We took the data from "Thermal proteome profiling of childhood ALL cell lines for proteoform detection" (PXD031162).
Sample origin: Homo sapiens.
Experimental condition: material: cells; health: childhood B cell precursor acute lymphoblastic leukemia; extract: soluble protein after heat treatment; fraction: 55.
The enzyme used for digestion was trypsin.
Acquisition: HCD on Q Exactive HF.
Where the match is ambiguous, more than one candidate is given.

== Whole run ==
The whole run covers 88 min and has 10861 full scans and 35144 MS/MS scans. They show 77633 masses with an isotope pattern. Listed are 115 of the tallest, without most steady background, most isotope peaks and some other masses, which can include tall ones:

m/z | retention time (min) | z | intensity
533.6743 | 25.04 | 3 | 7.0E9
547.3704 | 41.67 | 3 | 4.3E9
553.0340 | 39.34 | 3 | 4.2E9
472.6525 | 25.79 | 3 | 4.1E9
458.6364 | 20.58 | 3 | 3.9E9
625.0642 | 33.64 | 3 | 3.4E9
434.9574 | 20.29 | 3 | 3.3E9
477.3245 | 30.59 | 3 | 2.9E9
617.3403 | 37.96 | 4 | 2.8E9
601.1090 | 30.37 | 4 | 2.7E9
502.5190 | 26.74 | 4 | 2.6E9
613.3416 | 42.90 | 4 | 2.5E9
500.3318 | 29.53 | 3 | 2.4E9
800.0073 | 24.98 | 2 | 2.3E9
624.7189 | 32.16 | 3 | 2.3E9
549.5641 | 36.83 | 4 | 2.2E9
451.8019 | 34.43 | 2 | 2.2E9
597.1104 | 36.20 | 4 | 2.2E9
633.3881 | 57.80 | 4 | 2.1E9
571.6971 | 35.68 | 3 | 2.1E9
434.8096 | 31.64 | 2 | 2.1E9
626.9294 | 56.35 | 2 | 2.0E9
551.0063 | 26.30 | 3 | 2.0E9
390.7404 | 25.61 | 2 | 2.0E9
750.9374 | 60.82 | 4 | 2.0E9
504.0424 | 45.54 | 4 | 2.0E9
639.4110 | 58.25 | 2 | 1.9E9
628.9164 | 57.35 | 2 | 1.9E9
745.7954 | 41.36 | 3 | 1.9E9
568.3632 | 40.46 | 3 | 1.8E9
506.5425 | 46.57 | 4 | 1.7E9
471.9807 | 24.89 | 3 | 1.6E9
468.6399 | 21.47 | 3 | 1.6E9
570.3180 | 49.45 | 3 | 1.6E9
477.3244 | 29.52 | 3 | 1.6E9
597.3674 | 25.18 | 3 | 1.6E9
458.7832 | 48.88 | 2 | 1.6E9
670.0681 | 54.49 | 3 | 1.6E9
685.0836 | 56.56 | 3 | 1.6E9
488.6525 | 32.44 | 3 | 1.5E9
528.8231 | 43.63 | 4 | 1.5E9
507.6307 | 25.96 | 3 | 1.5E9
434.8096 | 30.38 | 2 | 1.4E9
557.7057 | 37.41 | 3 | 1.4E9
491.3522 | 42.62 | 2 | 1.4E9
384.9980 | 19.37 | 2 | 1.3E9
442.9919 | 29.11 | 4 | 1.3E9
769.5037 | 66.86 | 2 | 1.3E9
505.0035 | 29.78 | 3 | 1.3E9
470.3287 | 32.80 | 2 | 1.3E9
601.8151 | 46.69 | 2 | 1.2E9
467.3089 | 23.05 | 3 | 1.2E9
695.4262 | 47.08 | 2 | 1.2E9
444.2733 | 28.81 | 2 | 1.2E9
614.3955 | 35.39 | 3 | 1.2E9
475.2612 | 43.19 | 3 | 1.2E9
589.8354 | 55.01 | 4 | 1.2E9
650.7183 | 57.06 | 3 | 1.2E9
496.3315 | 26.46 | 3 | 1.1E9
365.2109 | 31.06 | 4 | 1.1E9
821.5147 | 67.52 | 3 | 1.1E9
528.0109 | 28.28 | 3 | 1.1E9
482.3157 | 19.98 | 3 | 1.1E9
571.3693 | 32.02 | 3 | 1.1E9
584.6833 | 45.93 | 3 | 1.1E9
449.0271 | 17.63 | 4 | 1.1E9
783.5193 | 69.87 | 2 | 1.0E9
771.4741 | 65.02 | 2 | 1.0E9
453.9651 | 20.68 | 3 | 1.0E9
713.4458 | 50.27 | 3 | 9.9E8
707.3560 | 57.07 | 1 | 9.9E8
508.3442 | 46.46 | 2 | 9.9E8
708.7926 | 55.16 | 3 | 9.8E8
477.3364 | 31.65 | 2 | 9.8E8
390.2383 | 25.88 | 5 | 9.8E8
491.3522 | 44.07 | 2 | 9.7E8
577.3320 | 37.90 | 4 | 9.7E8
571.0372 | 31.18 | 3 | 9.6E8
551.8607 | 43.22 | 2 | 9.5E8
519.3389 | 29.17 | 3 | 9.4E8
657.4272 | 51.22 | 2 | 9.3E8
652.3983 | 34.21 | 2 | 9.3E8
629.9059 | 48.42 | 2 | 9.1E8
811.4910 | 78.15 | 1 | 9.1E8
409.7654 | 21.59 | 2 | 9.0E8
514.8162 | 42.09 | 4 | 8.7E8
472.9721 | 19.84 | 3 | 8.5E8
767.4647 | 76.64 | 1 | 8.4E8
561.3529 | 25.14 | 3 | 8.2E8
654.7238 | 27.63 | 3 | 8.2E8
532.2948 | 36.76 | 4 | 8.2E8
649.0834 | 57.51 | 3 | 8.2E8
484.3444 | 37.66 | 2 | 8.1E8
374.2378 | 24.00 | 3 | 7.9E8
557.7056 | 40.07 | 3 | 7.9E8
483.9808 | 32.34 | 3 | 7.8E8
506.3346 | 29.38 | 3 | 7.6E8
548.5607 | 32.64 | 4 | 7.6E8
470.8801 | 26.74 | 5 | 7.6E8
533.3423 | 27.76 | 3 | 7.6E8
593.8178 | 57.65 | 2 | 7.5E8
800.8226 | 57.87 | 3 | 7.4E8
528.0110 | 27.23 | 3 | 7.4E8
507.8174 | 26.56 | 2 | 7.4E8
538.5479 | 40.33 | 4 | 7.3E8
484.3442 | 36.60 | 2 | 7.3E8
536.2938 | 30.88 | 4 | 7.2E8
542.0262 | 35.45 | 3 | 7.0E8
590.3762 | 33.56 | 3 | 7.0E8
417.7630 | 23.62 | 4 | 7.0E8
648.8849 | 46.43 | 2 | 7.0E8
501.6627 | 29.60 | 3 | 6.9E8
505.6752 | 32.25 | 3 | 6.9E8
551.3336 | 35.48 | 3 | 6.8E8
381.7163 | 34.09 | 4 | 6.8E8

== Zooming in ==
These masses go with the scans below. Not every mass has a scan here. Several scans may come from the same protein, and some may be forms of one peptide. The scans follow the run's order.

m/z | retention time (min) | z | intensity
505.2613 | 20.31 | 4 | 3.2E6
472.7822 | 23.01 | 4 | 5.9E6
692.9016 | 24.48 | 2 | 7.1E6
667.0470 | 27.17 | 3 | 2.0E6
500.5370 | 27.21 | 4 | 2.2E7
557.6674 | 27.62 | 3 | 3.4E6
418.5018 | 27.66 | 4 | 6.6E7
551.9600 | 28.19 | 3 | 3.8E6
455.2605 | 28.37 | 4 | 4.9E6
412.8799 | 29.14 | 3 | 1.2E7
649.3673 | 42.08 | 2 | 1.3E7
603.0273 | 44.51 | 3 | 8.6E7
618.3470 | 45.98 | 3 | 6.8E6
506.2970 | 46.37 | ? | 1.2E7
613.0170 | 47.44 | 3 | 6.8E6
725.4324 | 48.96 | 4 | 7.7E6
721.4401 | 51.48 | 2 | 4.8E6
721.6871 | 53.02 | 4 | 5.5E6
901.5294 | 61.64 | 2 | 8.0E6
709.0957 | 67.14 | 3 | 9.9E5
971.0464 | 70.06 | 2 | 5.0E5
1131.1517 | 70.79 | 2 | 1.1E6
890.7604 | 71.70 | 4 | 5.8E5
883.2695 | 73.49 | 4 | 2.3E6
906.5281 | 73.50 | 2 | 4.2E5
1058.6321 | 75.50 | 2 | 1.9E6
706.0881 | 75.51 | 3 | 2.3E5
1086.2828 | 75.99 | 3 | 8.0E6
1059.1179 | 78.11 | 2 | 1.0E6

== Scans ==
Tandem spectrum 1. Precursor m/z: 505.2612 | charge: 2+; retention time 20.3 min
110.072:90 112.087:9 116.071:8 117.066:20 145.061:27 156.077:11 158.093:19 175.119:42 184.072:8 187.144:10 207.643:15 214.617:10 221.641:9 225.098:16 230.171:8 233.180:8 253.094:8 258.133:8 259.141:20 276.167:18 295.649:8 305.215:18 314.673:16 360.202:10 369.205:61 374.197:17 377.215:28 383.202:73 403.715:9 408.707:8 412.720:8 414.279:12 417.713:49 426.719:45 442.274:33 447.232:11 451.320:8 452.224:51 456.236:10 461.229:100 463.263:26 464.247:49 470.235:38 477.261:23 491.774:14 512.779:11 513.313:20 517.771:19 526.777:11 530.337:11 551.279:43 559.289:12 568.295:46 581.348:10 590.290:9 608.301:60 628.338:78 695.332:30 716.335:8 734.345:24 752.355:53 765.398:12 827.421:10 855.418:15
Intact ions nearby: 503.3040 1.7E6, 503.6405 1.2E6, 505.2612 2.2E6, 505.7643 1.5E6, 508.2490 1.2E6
Ranking: no peptide assigned

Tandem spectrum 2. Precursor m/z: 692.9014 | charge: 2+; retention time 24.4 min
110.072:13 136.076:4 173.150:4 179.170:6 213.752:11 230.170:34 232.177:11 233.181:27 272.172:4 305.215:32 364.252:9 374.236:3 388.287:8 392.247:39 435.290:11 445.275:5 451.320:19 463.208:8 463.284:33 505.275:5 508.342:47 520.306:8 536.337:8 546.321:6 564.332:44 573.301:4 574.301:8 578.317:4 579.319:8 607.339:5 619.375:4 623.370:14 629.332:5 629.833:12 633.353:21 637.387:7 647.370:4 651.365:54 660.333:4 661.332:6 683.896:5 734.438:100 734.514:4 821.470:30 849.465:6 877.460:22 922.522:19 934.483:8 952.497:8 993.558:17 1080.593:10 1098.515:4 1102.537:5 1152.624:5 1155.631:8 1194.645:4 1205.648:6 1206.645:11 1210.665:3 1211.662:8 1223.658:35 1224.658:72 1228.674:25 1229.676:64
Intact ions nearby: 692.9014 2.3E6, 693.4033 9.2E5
Ranking: {"[TMTpro]-SATSPEGK[TMTpro]": 0.99}
Source protein: Elongation factor 2 (EEF2, P13639)
Fragment matches: [(451.320, "y1"), (508.342, "y2"), (637.387, "y3"), (734.438, "y4"), (821.470, "y5"), (922.522, "y6"), (993.558, "y7"), (392.247, "b1"), (463.284, "b2"), (564.332, "b3"), (651.365, "b4"), (877.460, "b6"), (934.483, "b7"), (619.375, "y3-H2O"), (445.275, "b2-H2O"), (546.321, "b3-H2O"), (633.353, "b4-H2O"), (364.252, "a1"), (435.290, "a2"), (536.337, "a3"), (623.370, "a4"), (849.465, "a6"), (683.896, "parent-H2O²⁺"), (305.215, "cleaved tag")]

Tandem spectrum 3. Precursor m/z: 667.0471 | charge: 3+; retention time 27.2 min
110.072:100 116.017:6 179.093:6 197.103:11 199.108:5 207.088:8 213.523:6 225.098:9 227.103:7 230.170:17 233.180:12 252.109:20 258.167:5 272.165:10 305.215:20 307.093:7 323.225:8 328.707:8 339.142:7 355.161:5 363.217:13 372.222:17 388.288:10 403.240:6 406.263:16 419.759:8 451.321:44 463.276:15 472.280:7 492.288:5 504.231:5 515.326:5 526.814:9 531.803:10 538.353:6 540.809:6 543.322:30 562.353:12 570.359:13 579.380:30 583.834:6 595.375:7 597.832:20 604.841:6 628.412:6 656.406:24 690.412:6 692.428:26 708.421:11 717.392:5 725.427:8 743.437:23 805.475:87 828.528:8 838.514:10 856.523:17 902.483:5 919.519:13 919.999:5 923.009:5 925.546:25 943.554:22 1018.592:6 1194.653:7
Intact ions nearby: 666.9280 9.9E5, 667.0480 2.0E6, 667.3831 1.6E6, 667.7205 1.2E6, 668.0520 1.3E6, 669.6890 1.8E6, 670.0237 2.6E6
Ranking: {"[TMTpro]-THLSLSHNPEQK[TMTpro]": 0.99}
Source protein: C-1-tetrahydrofolate synthase, cytoplasmic (MTHFD1, P11586)
Fragment matches: [(451.321, "y1"), (579.380, "y2"), (708.421, "y3"), (805.475, "y4"), (403.240, "y4²⁺"), (919.519, "y5"), (406.263, "b1"), (543.322, "b2"), (272.165, "b2²⁺"), (656.406, "b3"), (328.707, "b3²⁺"), (743.437, "b4"), (372.222, "b4²⁺"), (856.523, "b5"), (943.554, "b6"), (472.280, "b6²⁺"), (540.809, "b7²⁺"), (1194.653, "b8"), (597.832, "b8²⁺"), (562.353, "y2-NH3"), (690.412, "y3-H2O"), (902.483, "y5-NH3"), (725.427, "b4-H2O"), (363.217, "b4-H2O²⁺"), (838.514, "b5-H2O"), (419.759, "b5-H2O²⁺"), (925.546, "b6-H2O"), (463.276, "b6-H2O²⁺"), (531.803, "b7-H2O²⁺"), (515.326, "a2"), (628.412, "a3"), (828.528, "a5"), (197.103, "int(SH-CO)"), (199.108, "int(PE-CO)"), (207.088, "int(SH-H2O)"), (225.098, "int(SH)"), (227.103, "int(PE)"), (252.109, "int(HN)"), (339.142, "int(SHN)"), (355.161, "int(PEQ)"), (110.072, "imm H"), (305.215, "cleaved tag")]

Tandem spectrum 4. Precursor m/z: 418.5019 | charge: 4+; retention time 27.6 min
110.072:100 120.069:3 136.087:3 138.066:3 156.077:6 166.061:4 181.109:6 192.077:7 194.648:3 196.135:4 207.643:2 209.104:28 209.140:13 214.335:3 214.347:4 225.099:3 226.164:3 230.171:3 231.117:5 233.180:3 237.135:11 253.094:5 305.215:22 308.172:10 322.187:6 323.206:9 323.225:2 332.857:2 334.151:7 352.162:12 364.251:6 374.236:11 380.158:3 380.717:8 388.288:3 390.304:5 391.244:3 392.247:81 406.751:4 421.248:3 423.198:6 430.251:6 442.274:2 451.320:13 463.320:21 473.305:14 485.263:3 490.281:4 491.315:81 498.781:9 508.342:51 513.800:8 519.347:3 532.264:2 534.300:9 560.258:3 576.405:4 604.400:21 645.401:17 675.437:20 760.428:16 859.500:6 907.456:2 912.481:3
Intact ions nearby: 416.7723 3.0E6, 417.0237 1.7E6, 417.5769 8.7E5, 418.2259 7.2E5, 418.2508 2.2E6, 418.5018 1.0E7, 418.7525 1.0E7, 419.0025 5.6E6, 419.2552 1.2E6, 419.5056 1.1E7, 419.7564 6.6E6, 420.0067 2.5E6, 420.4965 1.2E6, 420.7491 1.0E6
Ranking: {"[TMTpro]-SVIAHVDHGK[TMTpro]": 0.99}
Source protein: Elongation factor 2 (EEF2, P13639)
Fragment matches: [(451.320, "y1"), (226.164, "y1²⁺"), (508.342, "y2"), (645.401, "y3"), (323.206, "y3²⁺"), (760.428, "y4"), (380.717, "y4²⁺"), (859.500, "y5"), (430.251, "y5²⁺"), (498.781, "y6²⁺"), (332.857, "y6³⁺"), (534.300, "y7²⁺"), (392.247, "b1"), (491.315, "b2"), (604.400, "b3"), (675.437, "b4"), (406.751, "b5²⁺"), (513.800, "b7²⁺"), (421.248, "y5-H2O²⁺"), (473.305, "b2-H2O"), (364.251, "a1"), (463.320, "a2"), (576.405, "a3"), (181.109, "int(AH-CO)"), (209.104, "int(AH)"), (209.140, "int(HV-CO)"), (225.099, "int(DH-CO)"), (237.135, "int(HV)"), (253.094, "int(DH)"), (308.172, "int(AHV)"), (322.187, "int(IAH)"), (352.162, "int(HVD)"), (423.198, "int(AHVD)"), (110.072, "imm H"), (305.215, "cleaved tag")]

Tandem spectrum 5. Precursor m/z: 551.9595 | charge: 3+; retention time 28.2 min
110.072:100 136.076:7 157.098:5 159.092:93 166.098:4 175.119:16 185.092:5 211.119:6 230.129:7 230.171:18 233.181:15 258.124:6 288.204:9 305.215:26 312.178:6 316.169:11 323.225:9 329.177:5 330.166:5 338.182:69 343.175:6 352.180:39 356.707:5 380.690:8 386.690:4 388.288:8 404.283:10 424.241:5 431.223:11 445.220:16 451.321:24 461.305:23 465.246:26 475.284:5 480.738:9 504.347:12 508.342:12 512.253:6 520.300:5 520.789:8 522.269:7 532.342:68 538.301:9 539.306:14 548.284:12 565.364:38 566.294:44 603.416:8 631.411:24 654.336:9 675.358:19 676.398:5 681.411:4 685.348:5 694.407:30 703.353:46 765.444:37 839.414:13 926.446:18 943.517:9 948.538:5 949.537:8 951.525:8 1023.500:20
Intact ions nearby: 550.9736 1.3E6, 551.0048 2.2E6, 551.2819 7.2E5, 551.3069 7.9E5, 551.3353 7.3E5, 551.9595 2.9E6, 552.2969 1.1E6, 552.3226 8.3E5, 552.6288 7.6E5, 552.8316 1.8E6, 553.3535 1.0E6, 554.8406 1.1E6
Ranking: {"[TMTpro]-C[Carbamidomethyl]THWAEGGK[TMTpro]": 0.99}
Source protein: C-1-tetrahydrofolate synthase, cytoplasmic (MTHFD1, P11586)
Fragment matches: [(451.321, "y1"), (508.342, "y2"), (565.364, "y3"), (694.407, "y4"), (765.444, "y5"), (951.525, "y6"), (465.246, "b1"), (566.294, "b2"), (703.353, "b3"), (352.180, "b3²⁺"), (445.220, "b4²⁺"), (480.738, "b5²⁺"), (676.398, "y4-H2O"), (548.284, "b2-H2O"), (685.348, "b3-H2O"), (343.175, "b3-H2O²⁺"), (538.301, "a2"), (675.358, "a3"), (230.129, "int(WA-CO)"), (258.124, "int(WA)"), (110.072, "imm H"), (159.092, "imm W"), (305.215, "cleaved tag")]

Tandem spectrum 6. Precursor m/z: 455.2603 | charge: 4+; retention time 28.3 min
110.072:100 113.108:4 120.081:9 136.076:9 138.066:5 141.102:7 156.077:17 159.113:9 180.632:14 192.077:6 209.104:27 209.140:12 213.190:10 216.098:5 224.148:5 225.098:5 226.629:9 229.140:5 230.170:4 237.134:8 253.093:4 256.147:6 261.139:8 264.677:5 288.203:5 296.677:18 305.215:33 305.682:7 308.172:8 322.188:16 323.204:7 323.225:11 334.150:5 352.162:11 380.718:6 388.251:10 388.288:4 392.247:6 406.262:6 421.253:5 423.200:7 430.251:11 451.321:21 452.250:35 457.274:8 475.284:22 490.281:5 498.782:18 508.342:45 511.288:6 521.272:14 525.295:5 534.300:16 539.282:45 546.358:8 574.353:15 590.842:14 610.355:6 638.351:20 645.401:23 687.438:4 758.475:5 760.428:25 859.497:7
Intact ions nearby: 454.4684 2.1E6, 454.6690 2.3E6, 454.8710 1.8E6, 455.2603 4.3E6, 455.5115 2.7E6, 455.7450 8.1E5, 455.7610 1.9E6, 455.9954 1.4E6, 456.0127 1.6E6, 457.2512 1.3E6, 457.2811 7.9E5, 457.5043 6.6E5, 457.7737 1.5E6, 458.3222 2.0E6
Against scan 4, this peptide measures about 147.03 Da heavier. Recurring here: that scan's y3, y3²⁺, y4, y4²⁺, y5, y5²⁺, y6²⁺ and y7²⁺. Shifted by that mass: scan 4's b1 to 539.282 (b2 here), b2 to 638.351 (b3 here).
Ranking: {"[TMTpro]-M[Oxidation]SVIAHVDHGK[TMTpro]": 0.99}
Source protein: Elongation factor 2 (EEF2, P13639)
Fragment matches: [(451.321, "y1"), (508.342, "y2"), (645.401, "y3"), (323.204, "y3²⁺"), (760.428, "y4"), (380.718, "y4²⁺"), (859.497, "y5"), (430.251, "y5²⁺"), (498.782, "y6²⁺"), (534.300, "y7²⁺"), (590.842, "y8²⁺"), (452.250, "b1"), (539.282, "b2"), (638.351, "b3"), (525.295, "y7-H2O²⁺"), (475.284, "b2-CH4SO"), (521.272, "b2-H2O"), (574.353, "b3-CH4SO"), (687.438, "b4-CH4SO"), (758.475, "b5-CH4SO"), (511.288, "a2"), (610.355, "a3"), (209.104, "int(AH)"), (209.140, "int(HV-CO)"), (225.098, "int(DH-CO)"), (237.134, "int(HV)"), (253.093, "int(DH)"), (308.172, "int(AHV)"), (322.188, "int(IAH)"), (352.162, "int(HVD)"), (421.253, "int(VIAH)"), (423.200, "int(AHVD)"), (110.072, "imm H"), (305.215, "cleaved tag")]

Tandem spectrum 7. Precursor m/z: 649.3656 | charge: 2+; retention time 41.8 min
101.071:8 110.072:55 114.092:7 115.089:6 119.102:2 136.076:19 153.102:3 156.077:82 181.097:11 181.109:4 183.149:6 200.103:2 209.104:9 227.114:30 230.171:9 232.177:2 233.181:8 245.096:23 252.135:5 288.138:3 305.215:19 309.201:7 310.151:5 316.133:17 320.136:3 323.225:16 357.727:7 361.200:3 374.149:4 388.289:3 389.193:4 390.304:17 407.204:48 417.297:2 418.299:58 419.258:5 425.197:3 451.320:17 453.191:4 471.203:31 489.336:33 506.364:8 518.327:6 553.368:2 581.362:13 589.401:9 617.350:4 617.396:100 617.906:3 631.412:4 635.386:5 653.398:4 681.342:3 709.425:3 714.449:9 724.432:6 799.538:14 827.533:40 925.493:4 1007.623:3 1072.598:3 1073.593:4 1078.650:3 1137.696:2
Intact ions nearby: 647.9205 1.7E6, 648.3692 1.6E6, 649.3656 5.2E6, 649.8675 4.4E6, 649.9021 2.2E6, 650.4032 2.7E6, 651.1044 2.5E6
Ranking: {"[TMTpro]-LAQPLPM[Oxidation]AH": 0.99}
Source protein: E3 ubiquitin-protein transferase MAEA (MAEA, Q7L5Y9)
Fragment matches: [(156.077, "y1"), (227.114, "y2"), (374.149, "y3"), (471.203, "y4"), (681.342, "y6"), (418.299, "b1"), (489.336, "b2"), (617.396, "b3"), (714.449, "b4"), (827.533, "b5"), (209.104, "y2-H2O"), (310.151, "y3-CH4SO"), (407.204, "y4-CH4SO"), (453.191, "y4-H2O"), (1007.623, "b7-CH4SO"), (390.304, "a1"), (589.401, "a3"), (799.538, "a5"), (200.103, "int(AQ)"), (245.096, "int(PM[Oxidation])"), (316.133, "int(PM[Oxidation]A)"), (101.071, "imm Q"), (110.072, "imm H"), (305.215, "cleaved tag")]

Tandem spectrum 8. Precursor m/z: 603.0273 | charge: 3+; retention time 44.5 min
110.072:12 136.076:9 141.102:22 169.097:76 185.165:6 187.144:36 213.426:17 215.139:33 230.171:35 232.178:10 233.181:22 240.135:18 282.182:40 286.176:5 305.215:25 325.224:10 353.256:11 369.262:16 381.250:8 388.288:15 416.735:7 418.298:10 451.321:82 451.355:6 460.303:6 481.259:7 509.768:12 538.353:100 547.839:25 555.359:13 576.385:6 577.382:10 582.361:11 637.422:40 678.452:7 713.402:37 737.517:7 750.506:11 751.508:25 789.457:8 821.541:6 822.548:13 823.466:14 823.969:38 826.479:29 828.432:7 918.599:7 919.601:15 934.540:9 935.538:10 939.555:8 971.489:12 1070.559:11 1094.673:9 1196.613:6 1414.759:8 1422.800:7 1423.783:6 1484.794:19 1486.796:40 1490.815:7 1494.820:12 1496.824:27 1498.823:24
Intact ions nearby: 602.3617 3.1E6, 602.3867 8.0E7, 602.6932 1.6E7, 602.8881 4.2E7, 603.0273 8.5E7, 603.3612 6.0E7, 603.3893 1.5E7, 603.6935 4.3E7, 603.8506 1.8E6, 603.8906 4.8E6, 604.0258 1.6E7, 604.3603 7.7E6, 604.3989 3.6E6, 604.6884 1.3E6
Ranking: {"[TMTpro]-K[TMTpro]VE[Methyl]DMMK[TMTpro]": 0.90}
Source protein: Elongation factor 2 (EEF2, P13639)
Fragment matches: [(451.321, "y1"), (582.361, "y2"), (713.402, "y3"), (828.432, "y4"), (971.489, "y5"), (1070.559, "y6"), (737.517, "b1"), (369.262, "b1²⁺"), (1094.673, "b4"), (547.839, "b4²⁺"), (305.215, "cleaved tag")]

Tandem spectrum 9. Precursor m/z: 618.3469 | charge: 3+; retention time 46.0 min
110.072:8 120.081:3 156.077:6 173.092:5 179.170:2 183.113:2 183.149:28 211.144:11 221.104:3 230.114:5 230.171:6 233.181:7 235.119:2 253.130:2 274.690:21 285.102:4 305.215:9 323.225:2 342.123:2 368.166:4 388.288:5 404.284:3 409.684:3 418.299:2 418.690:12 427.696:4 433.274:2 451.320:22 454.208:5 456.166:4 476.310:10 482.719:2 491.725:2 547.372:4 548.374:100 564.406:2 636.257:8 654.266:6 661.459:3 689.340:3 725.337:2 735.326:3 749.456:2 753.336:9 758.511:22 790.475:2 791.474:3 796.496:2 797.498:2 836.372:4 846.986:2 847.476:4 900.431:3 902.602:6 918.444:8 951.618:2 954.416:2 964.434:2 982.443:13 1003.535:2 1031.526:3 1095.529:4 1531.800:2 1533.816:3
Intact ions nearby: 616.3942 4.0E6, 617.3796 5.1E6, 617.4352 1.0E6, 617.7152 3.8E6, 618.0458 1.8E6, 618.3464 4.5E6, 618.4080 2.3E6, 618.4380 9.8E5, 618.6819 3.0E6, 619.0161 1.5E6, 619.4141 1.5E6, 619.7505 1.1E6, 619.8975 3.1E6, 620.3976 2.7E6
Ranking: {"M[Oxidation]HGGGPTVTAGLPLPK[TMTpro]": 0.99}
Source protein: C-1-tetrahydrofolate synthase, cytoplasmic (MTHFD1, P11586)
Fragment matches: [(451.320, "y1"), (548.374, "y2"), (274.690, "y2²⁺"), (661.459, "y3"), (758.511, "y4"), (285.102, "b2"), (342.123, "b3"), (456.166, "b5"), (654.266, "b7"), (753.336, "b8"), (427.696, "b9²⁺"), (982.443, "b11"), (491.725, "b11²⁺"), (1095.529, "b12"), (221.104, "b2-CH4SO"), (636.257, "b7-H2O"), (689.340, "b8-CH4SO"), (735.326, "b8-H2O"), (368.166, "b8-H2O²⁺"), (836.372, "b9-H2O"), (418.690, "b9-H2O²⁺"), (454.208, "b10-H2O²⁺"), (918.444, "b11-CH4SO"), (964.434, "b11-H2O"), (482.719, "b11-H2O²⁺"), (1031.526, "b12-CH4SO"), (725.337, "a8"), (173.092, "int(TA)"), (183.149, "int(LP-CO)"), (211.144, "int(LP)"), (230.114, "int(TAG)"), (110.072, "imm H"), (305.215, "cleaved tag")]

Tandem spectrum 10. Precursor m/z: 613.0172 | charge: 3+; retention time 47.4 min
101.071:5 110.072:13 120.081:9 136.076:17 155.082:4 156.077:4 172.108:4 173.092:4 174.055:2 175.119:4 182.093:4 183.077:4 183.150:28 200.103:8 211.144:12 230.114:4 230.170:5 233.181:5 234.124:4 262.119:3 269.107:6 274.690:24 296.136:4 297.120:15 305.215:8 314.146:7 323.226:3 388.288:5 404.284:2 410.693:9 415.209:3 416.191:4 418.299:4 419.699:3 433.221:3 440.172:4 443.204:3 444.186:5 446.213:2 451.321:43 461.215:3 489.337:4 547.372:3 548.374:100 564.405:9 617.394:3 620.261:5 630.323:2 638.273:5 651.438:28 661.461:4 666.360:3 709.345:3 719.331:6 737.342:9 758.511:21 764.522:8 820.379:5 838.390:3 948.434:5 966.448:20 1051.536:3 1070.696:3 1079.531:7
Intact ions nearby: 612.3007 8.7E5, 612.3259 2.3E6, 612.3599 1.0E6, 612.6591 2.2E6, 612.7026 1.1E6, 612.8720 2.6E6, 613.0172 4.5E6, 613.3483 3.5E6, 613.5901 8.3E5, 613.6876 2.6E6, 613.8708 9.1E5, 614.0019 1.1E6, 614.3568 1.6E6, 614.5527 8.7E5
Compared with scan 9, the neutral mass is about 15.99 Da lighter. Shared peaks include scan 9's y1, y2, y2²⁺, y3 and y4. Moved by the same mass, divided by the ion's charge: that scan's b2 to 269.107, b5 to 440.172, b7 to 638.273, b8 to 737.342, b9²⁺ to 419.699.
Ranking: {"MHGGGPTVTAGLPLPK[TMTpro]": 0.99}
Source protein: C-1-tetrahydrofolate synthase, cytoplasmic (MTHFD1, P11586)
Fragment matches: [(451.321, "y1"), (548.374, "y2"), (274.690, "y2²⁺"), (661.461, "y3"), (758.511, "y4"), (269.107, "b2"), (440.172, "b5"), (638.273, "b7"), (737.342, "b8"), (838.390, "b9"), (419.699, "b9²⁺"), (966.448, "b11"), (1079.531, "b12"), (620.261, "b7-H2O"), (719.331, "b8-H2O"), (820.379, "b9-H2O"), (410.693, "b9-H2O²⁺"), (446.213, "b10-H2O²⁺"), (948.434, "b11-H2O"), (709.345, "a8"), (1051.536, "a12"), (155.082, "int(GP)"), (173.092, "int(TA)"), (183.150, "int(LP-CO)"), (211.144, "int(LP)"), (230.114, "int(TAG)"), (110.072, "imm H"), (305.215, "cleaved tag")]

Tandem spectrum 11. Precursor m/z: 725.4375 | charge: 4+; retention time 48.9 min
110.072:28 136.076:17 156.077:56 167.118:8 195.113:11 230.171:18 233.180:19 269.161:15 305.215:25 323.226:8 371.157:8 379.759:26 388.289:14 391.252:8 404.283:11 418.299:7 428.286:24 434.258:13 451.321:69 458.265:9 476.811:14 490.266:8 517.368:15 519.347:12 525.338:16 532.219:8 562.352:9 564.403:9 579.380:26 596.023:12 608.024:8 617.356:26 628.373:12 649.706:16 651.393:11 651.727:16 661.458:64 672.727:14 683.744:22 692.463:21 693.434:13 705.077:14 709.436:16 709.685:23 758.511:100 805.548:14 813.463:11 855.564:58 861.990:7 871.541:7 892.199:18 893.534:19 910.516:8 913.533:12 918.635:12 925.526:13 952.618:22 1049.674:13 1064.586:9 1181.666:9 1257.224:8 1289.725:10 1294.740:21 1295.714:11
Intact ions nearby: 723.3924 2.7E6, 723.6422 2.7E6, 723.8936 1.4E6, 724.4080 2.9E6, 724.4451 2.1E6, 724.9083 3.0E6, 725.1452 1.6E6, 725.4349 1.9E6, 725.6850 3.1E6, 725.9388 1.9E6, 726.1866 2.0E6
Ranking: {"[TMTpro]-EIM[Oxidation]ERPPPFK[TMTpro]PPPPPIK[TMTpro]": 0.95}
Source protein: T-cell surface protein tactile (CD96, P40200)
Fragment matches: [(451.321, "y1"), (564.403, "y2"), (661.458, "y3"), (758.511, "y4"), (379.759, "y4²⁺"), (855.564, "y5"), (428.286, "y5²⁺"), (952.618, "y6"), (476.811, "y6²⁺"), (1049.674, "y7"), (525.338, "y7²⁺"), (434.258, "b1"), (490.266, "b5²⁺"), (925.526, "b10²⁺"), (617.356, "b10³⁺"), (649.706, "b11³⁺"), (519.347, "a2"), (709.436, "parent-CH4SO⁴⁺"), (167.118, "int(PP-CO)"), (195.113, "int(PP)"), (871.541, "int(PPPFK[TMTpro])"), (305.215, "cleaved tag"), (709.685, "parent-CH4SO⁴⁺ isotope")]

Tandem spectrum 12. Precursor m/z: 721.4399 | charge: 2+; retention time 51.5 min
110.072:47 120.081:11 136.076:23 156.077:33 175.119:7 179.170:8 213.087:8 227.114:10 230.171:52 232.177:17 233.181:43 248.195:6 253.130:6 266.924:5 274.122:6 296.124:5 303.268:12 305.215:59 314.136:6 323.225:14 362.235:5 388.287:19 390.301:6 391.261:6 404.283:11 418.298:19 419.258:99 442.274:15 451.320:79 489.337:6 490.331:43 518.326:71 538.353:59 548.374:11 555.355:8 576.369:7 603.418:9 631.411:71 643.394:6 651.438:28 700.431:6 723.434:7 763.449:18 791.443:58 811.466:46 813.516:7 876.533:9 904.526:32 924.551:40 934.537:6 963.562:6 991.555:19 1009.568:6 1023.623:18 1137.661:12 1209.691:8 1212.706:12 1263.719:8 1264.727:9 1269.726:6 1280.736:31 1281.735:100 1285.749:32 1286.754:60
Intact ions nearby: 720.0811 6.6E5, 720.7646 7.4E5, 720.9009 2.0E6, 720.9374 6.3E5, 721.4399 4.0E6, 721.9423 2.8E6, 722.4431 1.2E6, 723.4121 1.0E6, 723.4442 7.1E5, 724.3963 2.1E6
Ranking: {"[TMTpro]-NVLC[Carbamidomethyl]LSK[TMTpro]": 0.99}
Source protein: Elongation factor 2 (EEF2, P13639)
Fragment matches: [(451.320, "y1"), (538.353, "y2"), (651.438, "y3"), (811.466, "y4"), (924.551, "y5"), (1023.623, "y6"), (419.258, "b1"), (518.326, "b2"), (631.411, "b3"), (791.443, "b4"), (904.526, "b5"), (991.555, "b6"), (391.261, "a1"), (490.331, "a2"), (603.418, "a3"), (763.449, "a4"), (876.533, "a5"), (963.562, "a6"), (274.122, "int(LC[Carbamidomethyl])"), (305.215, "cleaved tag")]

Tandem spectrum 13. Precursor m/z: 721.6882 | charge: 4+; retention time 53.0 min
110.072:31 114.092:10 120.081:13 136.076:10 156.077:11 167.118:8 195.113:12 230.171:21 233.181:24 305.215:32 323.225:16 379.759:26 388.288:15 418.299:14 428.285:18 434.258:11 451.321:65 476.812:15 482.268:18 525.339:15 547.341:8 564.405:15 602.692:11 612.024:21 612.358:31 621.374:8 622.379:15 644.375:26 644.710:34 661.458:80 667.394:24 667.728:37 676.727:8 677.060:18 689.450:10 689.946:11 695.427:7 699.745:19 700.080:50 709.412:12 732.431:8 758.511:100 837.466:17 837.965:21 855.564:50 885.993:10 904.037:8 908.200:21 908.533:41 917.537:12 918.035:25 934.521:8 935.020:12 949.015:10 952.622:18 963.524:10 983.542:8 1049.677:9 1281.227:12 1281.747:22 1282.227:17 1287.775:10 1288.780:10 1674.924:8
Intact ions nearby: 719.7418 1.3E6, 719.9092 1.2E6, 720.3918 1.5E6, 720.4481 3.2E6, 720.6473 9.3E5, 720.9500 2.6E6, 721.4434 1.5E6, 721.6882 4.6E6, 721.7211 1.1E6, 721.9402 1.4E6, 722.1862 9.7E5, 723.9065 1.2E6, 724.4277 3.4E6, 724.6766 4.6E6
Ranking: {"[TMTpro]-EIMERPPPFK[TMTpro]PPPPPIK[TMTpro] selected as M+1": 0.99}
Source protein: T-cell surface protein tactile (CD96, P40200)
Fragment matches: [(451.321, "y1"), (564.405, "y2"), (661.458, "y3"), (758.511, "y4"), (379.759, "y4²⁺"), (855.564, "y5"), (428.285, "y5²⁺"), (952.622, "y6"), (476.812, "y6²⁺"), (1049.677, "y7"), (525.339, "y7²⁺"), (434.258, "b1"), (547.341, "b2"), (963.524, "b5"), (482.268, "b5²⁺"), (917.537, "b10²⁺"), (612.024, "b10³⁺"), (644.375, "b11³⁺"), (676.727, "b12³⁺"), (908.533, "b10-H2O²⁺"), (167.118, "int(PP-CO)"), (195.113, "int(PP)"), (120.081, "imm F"), (305.215, "cleaved tag"), (612.358, "b10³⁺ isotope"), (644.710, "b11³⁺ isotope"), (677.060, "b12³⁺ isotope"), (918.035, "b10²⁺ isotope")]

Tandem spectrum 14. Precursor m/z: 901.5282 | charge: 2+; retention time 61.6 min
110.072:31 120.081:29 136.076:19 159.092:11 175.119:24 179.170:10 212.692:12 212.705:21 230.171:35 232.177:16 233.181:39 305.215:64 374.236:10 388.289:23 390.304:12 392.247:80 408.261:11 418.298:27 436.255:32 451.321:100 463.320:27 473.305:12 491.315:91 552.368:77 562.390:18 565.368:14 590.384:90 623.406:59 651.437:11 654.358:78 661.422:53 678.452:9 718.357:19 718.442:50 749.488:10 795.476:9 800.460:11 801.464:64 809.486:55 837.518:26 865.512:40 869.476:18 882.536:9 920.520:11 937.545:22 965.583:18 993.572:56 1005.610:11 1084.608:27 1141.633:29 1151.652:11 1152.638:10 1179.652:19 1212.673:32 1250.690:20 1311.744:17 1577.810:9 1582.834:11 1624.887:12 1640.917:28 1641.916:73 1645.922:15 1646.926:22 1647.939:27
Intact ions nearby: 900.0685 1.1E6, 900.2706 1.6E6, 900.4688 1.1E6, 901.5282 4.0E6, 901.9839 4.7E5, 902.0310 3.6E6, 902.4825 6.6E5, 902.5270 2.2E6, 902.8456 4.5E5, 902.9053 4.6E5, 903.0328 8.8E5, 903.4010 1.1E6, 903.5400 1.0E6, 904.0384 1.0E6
Ranking: {"[TMTpro]-SVVAGFQWATK[TMTpro]": 0.99}
Source protein: Elongation factor 2 (EEF2, P13639)
Fragment matches: [(451.321, "y1"), (552.368, "y2"), (623.406, "y3"), (809.486, "y4"), (937.545, "y5"), (1084.608, "y6"), (1141.633, "y7"), (1212.673, "y8"), (1311.744, "y9"), (392.247, "b1"), (491.315, "b2"), (590.384, "b3"), (661.422, "b4"), (718.442, "b5"), (865.512, "b6"), (993.572, "b7"), (1179.652, "b8"), (1250.690, "b9"), (920.520, "y5-NH3"), (473.305, "b2-H2O"), (463.320, "a2"), (562.390, "a3"), (837.518, "a6"), (1151.652, "a8"), (120.081, "imm F"), (159.092, "imm W"), (305.215, "cleaved tag")]

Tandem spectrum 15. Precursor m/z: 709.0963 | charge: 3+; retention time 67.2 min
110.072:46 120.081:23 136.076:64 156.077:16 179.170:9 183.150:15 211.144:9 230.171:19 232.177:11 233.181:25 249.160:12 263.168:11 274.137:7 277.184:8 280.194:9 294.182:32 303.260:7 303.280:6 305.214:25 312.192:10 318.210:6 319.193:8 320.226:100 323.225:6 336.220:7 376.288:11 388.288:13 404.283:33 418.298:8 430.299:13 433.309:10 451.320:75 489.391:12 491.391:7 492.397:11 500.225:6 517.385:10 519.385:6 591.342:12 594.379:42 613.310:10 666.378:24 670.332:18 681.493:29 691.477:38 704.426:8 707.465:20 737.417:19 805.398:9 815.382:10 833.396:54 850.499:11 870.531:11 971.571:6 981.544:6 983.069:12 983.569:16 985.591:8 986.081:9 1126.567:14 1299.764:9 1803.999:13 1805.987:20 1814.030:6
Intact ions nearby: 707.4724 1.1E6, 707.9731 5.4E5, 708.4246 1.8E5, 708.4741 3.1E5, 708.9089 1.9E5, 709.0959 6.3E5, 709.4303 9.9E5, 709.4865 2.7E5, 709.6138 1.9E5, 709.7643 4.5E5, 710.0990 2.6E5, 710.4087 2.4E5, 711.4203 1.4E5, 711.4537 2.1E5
Ranking: {"[TMTpro]-VFDAIMNFK[TMTpro]K[TMTpro]": 0.99}
Source protein: Elongation factor 2 (EEF2, P13639)
Fragment matches: [(451.320, "y1"), (404.283, "b1"), (666.378, "b3"), (737.417, "b4"), (850.499, "b5"), (981.544, "b6"), (433.309, "y1-H2O"), (376.288, "a1"), (120.081, "imm F"), (305.214, "cleaved tag")]

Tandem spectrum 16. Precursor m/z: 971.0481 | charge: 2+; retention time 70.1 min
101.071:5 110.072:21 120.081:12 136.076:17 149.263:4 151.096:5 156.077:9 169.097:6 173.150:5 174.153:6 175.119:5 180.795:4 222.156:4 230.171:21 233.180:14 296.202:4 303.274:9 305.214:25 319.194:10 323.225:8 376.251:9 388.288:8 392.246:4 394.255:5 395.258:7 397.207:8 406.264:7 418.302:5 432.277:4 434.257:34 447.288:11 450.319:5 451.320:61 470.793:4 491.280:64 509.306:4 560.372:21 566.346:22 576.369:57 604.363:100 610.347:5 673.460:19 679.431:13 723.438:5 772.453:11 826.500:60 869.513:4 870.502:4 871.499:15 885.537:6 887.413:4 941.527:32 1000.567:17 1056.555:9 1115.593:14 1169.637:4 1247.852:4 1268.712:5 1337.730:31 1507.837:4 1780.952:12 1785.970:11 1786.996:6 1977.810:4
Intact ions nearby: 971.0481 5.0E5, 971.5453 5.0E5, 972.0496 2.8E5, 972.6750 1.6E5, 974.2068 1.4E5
Ranking: {"[TMTpro]-EGIPALDN[Deamidated]FLDK[TMTpro]": 0.99}
Source protein: Elongation factor 2 (EEF2, P13639)
Fragment matches: [(451.320, "y1"), (566.346, "y2"), (679.431, "y3"), (826.500, "y4"), (941.527, "y5"), (1056.555, "y6"), (1169.637, "y7"), (1337.730, "y9"), (1507.837, "y11"), (434.257, "b1"), (491.280, "b2"), (604.363, "b3"), (772.453, "b5"), (885.537, "b6"), (1000.567, "b7"), (1115.593, "b8"), (406.264, "a1"), (576.369, "a3"), (169.097, "int(PA)"), (397.207, "int(PALD)"), (120.081, "imm F"), (305.214, "cleaved tag")]

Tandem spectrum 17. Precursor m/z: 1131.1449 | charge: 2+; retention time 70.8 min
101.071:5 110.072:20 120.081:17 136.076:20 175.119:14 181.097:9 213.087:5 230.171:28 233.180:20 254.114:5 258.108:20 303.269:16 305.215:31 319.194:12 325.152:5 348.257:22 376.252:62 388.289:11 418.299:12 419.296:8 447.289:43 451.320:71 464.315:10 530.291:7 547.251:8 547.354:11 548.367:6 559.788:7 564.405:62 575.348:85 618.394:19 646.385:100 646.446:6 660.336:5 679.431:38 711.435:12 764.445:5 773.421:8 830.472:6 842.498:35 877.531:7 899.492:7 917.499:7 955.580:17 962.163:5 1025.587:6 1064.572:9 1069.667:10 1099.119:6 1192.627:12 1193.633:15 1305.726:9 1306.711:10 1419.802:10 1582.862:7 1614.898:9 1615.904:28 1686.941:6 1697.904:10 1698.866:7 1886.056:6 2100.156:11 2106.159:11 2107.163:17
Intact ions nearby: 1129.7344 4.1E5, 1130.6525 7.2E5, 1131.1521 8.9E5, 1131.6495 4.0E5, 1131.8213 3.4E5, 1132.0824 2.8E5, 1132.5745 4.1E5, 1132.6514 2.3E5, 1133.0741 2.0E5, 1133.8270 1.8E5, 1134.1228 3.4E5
Ranking: {"[TMTpro]-AAQAPSSFQ[Deamidated]LLYDLK[TMTpro]": 0.55, "[TMTpro]-AAQAPSSFQLLYDLK[TMTpro] selected as M+1": 0.20}
Deamidation and a 13C precursor both add about 1 Da.
Source protein: C-1-tetrahydrofolate synthase, cytoplasmic (MTHFD1, P11586), if the peptide is right
Fragment matches, assuming the first: [(451.320, "y1"), (564.405, "y2"), (679.431, "y3"), (842.498, "y4"), (955.580, "y5"), (1615.904, "y11"), (1686.941, "y12"), (1886.056, "y14"), (376.252, "b1"), (447.289, "b2"), (575.348, "b3"), (646.385, "b4"), (830.472, "b6"), (917.499, "b7"), (1064.572, "b8"), (1193.633, "b9"), (1306.711, "b10"), (1419.802, "b11"), (1582.862, "b12"), (899.492, "b7-H2O"), (348.257, "a1"), (419.296, "a2"), (547.354, "a3"), (618.394, "a4"), (101.071, "imm Q"), (120.081, "imm F"), (136.076, "imm Y"), (305.215, "cleaved tag")]

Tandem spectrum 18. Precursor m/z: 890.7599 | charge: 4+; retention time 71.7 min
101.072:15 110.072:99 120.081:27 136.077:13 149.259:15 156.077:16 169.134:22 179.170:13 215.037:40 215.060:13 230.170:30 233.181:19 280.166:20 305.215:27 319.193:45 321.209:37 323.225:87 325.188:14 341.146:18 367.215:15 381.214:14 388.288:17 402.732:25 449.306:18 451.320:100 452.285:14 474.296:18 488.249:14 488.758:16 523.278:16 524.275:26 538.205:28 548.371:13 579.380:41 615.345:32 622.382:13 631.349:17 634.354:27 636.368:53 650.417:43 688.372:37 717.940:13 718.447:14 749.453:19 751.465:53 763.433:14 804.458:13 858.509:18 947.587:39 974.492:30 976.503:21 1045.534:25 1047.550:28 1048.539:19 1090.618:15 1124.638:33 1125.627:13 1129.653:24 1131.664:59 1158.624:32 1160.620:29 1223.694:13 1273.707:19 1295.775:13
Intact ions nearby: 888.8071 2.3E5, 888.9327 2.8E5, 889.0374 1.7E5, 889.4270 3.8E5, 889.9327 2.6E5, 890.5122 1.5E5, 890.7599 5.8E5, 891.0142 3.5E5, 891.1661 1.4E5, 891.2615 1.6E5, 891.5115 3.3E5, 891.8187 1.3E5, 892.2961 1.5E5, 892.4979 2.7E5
Ranking: {"[TMTpro]-W[Dioxidation]LPAGDALLQMITIHLPSPVTAQK[TMTpro]YR": 0.40}
Source protein: Elongation factor 2 (EEF2, P13639), if the peptide is right
Fragment matches: [(523.278, "b1"), (636.368, "b2"), (804.458, "b4"), (976.503, "b6"), (1047.550, "b7"), (1160.620, "b8"), (1273.707, "b9"), (101.072, "imm Q"), (110.072, "imm H"), (136.077, "imm Y"), (305.215, "cleaved tag")]

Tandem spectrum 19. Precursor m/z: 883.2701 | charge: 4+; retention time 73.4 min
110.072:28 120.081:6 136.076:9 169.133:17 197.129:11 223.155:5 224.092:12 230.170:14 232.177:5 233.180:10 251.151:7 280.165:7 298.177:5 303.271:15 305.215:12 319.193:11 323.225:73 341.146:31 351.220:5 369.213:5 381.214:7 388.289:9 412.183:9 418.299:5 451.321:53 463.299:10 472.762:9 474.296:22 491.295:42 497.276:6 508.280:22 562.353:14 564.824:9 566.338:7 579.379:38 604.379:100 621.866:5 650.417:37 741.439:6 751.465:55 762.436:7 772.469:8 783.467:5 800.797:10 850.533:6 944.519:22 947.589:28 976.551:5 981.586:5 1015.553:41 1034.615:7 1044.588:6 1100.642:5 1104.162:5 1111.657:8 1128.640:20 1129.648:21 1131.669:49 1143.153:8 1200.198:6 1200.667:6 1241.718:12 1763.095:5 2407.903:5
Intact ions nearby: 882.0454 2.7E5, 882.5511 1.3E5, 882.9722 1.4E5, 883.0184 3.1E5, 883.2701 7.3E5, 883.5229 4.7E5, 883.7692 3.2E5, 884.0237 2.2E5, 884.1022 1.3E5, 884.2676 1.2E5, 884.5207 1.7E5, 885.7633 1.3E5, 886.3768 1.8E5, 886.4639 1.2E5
Ranking: {"[TMTpro]-WLPAGDALLQMITIHLPSPVTAQK[TMTpro]YR selected as M+2": 0.85}
Source protein: Elongation factor 2 (EEF2, P13639)
Fragment matches: [(800.797, "y18³⁺"), (491.295, "b1"), (604.379, "b2"), (772.469, "b4"), (944.519, "b6"), (1015.553, "b7"), (1128.640, "b8"), (1241.718, "b9"), (463.299, "a1"), (1100.642, "a8"), (280.165, "int(LPS-H2O)"), (298.177, "int(LPS)"), (341.146, "int(PAGD)"), (369.213, "int(PVTA)"), (381.214, "int(PSPV)"), (412.183, "int(PAGDA)"), (497.276, "int(PVTAQ)"), (110.072, "imm H"), (136.076, "imm Y"), (305.215, "cleaved tag"), (1129.648, "b8 isotope")]

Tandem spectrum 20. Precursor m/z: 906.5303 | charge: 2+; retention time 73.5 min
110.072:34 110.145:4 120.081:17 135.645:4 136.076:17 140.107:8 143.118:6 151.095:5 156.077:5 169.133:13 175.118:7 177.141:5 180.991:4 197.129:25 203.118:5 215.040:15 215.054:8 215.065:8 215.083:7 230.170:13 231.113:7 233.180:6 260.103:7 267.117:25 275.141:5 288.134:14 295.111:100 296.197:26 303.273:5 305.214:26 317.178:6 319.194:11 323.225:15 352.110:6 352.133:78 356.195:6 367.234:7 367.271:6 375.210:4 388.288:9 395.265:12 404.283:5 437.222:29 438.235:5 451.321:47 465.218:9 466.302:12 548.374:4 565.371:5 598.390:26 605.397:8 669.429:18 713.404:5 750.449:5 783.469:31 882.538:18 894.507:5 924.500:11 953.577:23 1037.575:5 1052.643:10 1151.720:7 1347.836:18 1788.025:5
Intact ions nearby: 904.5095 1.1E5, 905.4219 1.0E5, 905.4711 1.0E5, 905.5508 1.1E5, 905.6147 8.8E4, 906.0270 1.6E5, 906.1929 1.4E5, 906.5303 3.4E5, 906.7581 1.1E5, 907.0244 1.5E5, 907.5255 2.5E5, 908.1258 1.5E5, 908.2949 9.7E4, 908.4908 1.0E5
Ranking: {"M[Oxidation]FGIPVVVAVNAFK[TMTpro]": 0.99}
Source protein: C-1-tetrahydrofolate synthase, cytoplasmic (MTHFD1, P11586)
Fragment matches: [(451.321, "y1"), (598.390, "y2"), (669.429, "y3"), (783.469, "y4"), (882.538, "y5"), (953.577, "y6"), (1052.643, "y7"), (1151.720, "y8"), (1347.836, "y10"), (295.111, "b2"), (352.133, "b3"), (465.218, "b4"), (231.113, "b2-CH4SO"), (288.134, "b3-CH4SO"), (267.117, "a2"), (437.222, "a4"), (169.133, "int(PV-CO)"), (197.129, "int(PV)"), (296.197, "int(PVV)"), (356.195, "int(AVNA)"), (367.234, "int(GIPV)"), (395.265, "int(PVVV)"), (466.302, "int(PVVVA)"), (565.371, "int(PVVVAV)"), (120.081, "imm F"), (305.214, "cleaved tag")]

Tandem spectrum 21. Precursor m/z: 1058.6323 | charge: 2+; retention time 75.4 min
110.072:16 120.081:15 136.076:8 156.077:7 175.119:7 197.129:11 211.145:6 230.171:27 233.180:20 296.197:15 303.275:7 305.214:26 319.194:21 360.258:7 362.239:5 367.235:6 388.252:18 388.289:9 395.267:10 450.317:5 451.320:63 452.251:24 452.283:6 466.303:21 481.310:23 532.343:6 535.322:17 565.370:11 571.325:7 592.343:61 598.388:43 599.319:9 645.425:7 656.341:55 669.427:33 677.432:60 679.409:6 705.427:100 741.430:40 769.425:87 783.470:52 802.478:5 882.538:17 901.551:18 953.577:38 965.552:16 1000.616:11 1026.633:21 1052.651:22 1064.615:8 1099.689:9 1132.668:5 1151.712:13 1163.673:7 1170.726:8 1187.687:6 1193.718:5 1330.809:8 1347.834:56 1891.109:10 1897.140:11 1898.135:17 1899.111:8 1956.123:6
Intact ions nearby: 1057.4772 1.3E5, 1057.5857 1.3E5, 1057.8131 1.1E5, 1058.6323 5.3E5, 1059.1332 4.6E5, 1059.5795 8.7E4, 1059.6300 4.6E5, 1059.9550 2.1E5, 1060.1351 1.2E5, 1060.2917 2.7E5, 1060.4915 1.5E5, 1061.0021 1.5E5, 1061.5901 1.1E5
Compared with scan 20, the neutral mass is about 304.20 Da heavier. Shared peaks include that scan's y2, y3, y4, y5, y6, y7, y8 and y10. Moved by the same mass: that scan's b2 to 599.319, b3 to 656.341, b4 to 769.425.
Ranking: {"[TMTpro]-M[Oxidation]FGIPVVVAVNAFK[TMTpro]": 0.99}
Source protein: C-1-tetrahydrofolate synthase, cytoplasmic (MTHFD1, P11586)
Fragment matches: [(451.320, "y1"), (598.388, "y2"), (669.427, "y3"), (783.470, "y4"), (882.538, "y5"), (953.577, "y6"), (1052.651, "y7"), (1151.712, "y8"), (1347.834, "y10"), (452.251, "b1"), (599.319, "b2"), (656.341, "b3"), (769.425, "b4"), (965.552, "b6"), (1064.615, "b7"), (1163.673, "b8"), (1330.809, "y10-NH3"), (535.322, "b2-CH4SO"), (592.343, "b3-CH4SO"), (705.427, "b4-CH4SO"), (802.478, "b5-CH4SO"), (901.551, "b6-CH4SO"), (1000.616, "b7-CH4SO"), (1099.689, "b8-CH4SO"), (1170.726, "b9-CH4SO"), (571.325, "a2"), (741.430, "a4"), (1026.633, "parent-CH4SO²⁺"), (197.129, "int(PV)"), (211.145, "int(IP)"), (296.197, "int(PVV)"), (367.235, "int(GIPV)"), (395.267, "int(PVVV)"), (466.303, "int(PVVVA)"), (565.370, "int(PVVVAV)"), (120.081, "imm F"), (305.214, "cleaved tag")]

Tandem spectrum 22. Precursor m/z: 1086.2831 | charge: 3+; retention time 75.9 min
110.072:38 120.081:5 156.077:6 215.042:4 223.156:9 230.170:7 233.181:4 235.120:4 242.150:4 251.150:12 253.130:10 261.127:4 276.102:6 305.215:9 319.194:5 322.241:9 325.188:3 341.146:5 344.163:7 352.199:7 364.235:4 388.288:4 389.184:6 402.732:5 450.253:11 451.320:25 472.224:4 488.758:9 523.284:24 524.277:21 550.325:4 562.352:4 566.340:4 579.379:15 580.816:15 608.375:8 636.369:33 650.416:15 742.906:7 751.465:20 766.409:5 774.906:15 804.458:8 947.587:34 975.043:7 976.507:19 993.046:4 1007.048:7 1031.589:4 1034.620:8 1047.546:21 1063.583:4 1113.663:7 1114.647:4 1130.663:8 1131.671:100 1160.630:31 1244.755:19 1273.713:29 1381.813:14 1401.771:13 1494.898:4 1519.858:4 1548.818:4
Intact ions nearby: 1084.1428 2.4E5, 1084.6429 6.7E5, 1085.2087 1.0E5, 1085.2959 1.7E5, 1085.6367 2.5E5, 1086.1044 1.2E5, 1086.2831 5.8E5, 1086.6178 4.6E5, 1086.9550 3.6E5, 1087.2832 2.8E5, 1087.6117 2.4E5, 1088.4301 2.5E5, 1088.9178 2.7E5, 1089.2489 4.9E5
Ranking: {"[TMTpro]-W[Dioxidation]LPAGDALLQM[Oxidation]ITIHLPSPVTAQK[TMTpro]": 0.90}
Source protein: Elongation factor 2 (EEF2, P13639)
Fragment matches: [(451.320, "y1"), (579.379, "y2"), (650.416, "y3"), (751.465, "y4"), (947.587, "y6"), (1034.620, "y7"), (1131.671, "y8"), (566.340, "y8²⁺"), (1244.755, "y9"), (1381.813, "y10"), (1494.898, "y11"), (523.284, "b1"), (636.369, "b2"), (804.458, "b4"), (976.507, "b6"), (1047.546, "b7"), (1160.630, "b8"), (1273.713, "b9"), (1401.771, "b10"), (1548.818, "b11"), (1007.048, "b15²⁺"), (1063.583, "b16²⁺"), (562.352, "y2-NH3"), (1113.663, "y8-H2O"), (1114.647, "y8-NH3"), (608.375, "a2"), (223.156, "int(IH-CO)"), (242.150, "int(LQ)"), (251.150, "int(IH)"), (261.127, "int(M[Oxidation]I)"), (276.102, "int(QM[Oxidation])"), (341.146, "int(PAGD)"), (352.199, "int(TIH)"), (364.235, "int(IHL)"), (389.184, "int(LQM[Oxidation])"), (110.072, "imm H"), (305.215, "cleaved tag")]

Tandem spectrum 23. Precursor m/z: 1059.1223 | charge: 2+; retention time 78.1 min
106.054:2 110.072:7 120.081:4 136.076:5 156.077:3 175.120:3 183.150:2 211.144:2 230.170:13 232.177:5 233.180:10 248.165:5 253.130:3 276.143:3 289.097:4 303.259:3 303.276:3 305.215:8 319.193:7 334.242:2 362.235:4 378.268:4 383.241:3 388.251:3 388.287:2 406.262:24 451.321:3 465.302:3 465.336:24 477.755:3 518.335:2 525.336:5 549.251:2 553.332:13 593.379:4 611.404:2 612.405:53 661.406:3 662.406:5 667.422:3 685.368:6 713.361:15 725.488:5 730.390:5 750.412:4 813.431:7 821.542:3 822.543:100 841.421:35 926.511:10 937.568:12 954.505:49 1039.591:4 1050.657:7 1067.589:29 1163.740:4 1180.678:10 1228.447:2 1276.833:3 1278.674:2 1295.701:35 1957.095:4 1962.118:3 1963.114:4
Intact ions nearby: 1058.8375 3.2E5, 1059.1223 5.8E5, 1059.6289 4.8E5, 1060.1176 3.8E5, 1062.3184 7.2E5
Ranking: unknown

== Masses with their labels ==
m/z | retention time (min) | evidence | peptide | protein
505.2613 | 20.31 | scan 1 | unknown | -
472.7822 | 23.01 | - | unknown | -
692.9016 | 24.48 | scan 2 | [TMTpro]-SATSPEGK[TMTpro] | EEF2
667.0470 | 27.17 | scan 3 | [TMTpro]-THLSLSHNPEQK[TMTpro] | MTHFD1
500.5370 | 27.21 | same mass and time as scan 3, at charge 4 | [TMTpro]-THLSLSHNPEQK[TMTpro] | MTHFD1
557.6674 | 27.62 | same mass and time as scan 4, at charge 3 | [TMTpro]-SVIAHVDHGK[TMTpro] | EEF2
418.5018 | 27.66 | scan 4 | [TMTpro]-SVIAHVDHGK[TMTpro] | EEF2
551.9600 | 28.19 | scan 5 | [TMTpro]-C[Carbamidomethyl]THWAEGGK[TMTpro] | MTHFD1
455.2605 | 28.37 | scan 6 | [TMTpro]-M[Oxidation]SVIAHVDHGK[TMTpro] | EEF2
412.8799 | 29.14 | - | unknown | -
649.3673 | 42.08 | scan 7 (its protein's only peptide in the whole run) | [TMTpro]-LAQPLPM[Oxidation]AH | MAEA (rests on one peptide)
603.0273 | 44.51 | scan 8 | [TMTpro]-K[TMTpro]VE[Methyl]DMMK[TMTpro] | EEF2
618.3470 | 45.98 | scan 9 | M[Oxidation]HGGGPTVTAGLPLPK[TMTpro] | MTHFD1
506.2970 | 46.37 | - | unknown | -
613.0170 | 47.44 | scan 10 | MHGGGPTVTAGLPLPK[TMTpro] | MTHFD1
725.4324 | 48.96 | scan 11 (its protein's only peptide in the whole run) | [TMTpro]-EIM[Oxidation]ERPPPFK[TMTpro]PPPPPIK[TMTpro] | CD96 (rests on one peptide)
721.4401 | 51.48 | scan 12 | [TMTpro]-NVLC[Carbamidomethyl]LSK[TMTpro] | EEF2
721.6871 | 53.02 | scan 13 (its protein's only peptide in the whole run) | [TMTpro]-EIMERPPPFK[TMTpro]PPPPPIK[TMTpro] selected as M+1 | CD96 (rests on one peptide)
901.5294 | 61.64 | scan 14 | [TMTpro]-SVVAGFQWATK[TMTpro] | EEF2
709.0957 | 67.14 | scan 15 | [TMTpro]-VFDAIMNFK[TMTpro]K[TMTpro] | EEF2
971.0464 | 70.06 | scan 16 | [TMTpro]-EGIPALDN[Deamidated]FLDK[TMTpro] | EEF2
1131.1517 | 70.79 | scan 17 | [TMTpro]-AAQAPSSFQ[Deamidated]LLYDLK[TMTpro] (uncertain) | MTHFD1, if the peptide is right
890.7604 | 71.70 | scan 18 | [TMTpro]-W[Dioxidation]LPAGDALLQMITIHLPSPVTAQK[TMTpro]YR (only a guess) | EEF2, if the peptide is right
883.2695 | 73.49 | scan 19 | [TMTpro]-WLPAGDALLQMITIHLPSPVTAQK[TMTpro]YR selected as M+2 | EEF2
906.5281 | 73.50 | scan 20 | M[Oxidation]FGIPVVVAVNAFK[TMTpro] | MTHFD1
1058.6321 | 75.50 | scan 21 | [TMTpro]-M[Oxidation]FGIPVVVAVNAFK[TMTpro] | MTHFD1
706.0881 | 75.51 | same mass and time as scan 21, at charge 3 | [TMTpro]-M[Oxidation]FGIPVVVAVNAFK[TMTpro] | MTHFD1
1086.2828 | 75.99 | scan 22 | [TMTpro]-W[Dioxidation]LPAGDALLQM[Oxidation]ITIHLPSPVTAQK[TMTpro] | EEF2
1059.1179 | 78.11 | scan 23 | unknown | -

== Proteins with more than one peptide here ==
- Scans 2, 4, 6, 8, 12, 14, 15, 16, 19 and 22: 10 peptides of Elongation factor 2 (EEF2, P13639). These scans cover residues 22-32, 252-258, 276-283, 300-309, 343-368, 588-594, 678-688 and 846-857 of its 858 residues. Scan 18 may belong here too.
- Scans 3, 5, 9, 10, 20 and 21: 4 peptides of C-1-tetrahydrofolate synthase, cytoplasmic (MTHFD1, P11586). These scans cover residues 706-721, 747-760, 785-793 and 867-878 of its 935 residues. Scan 17 may belong here too.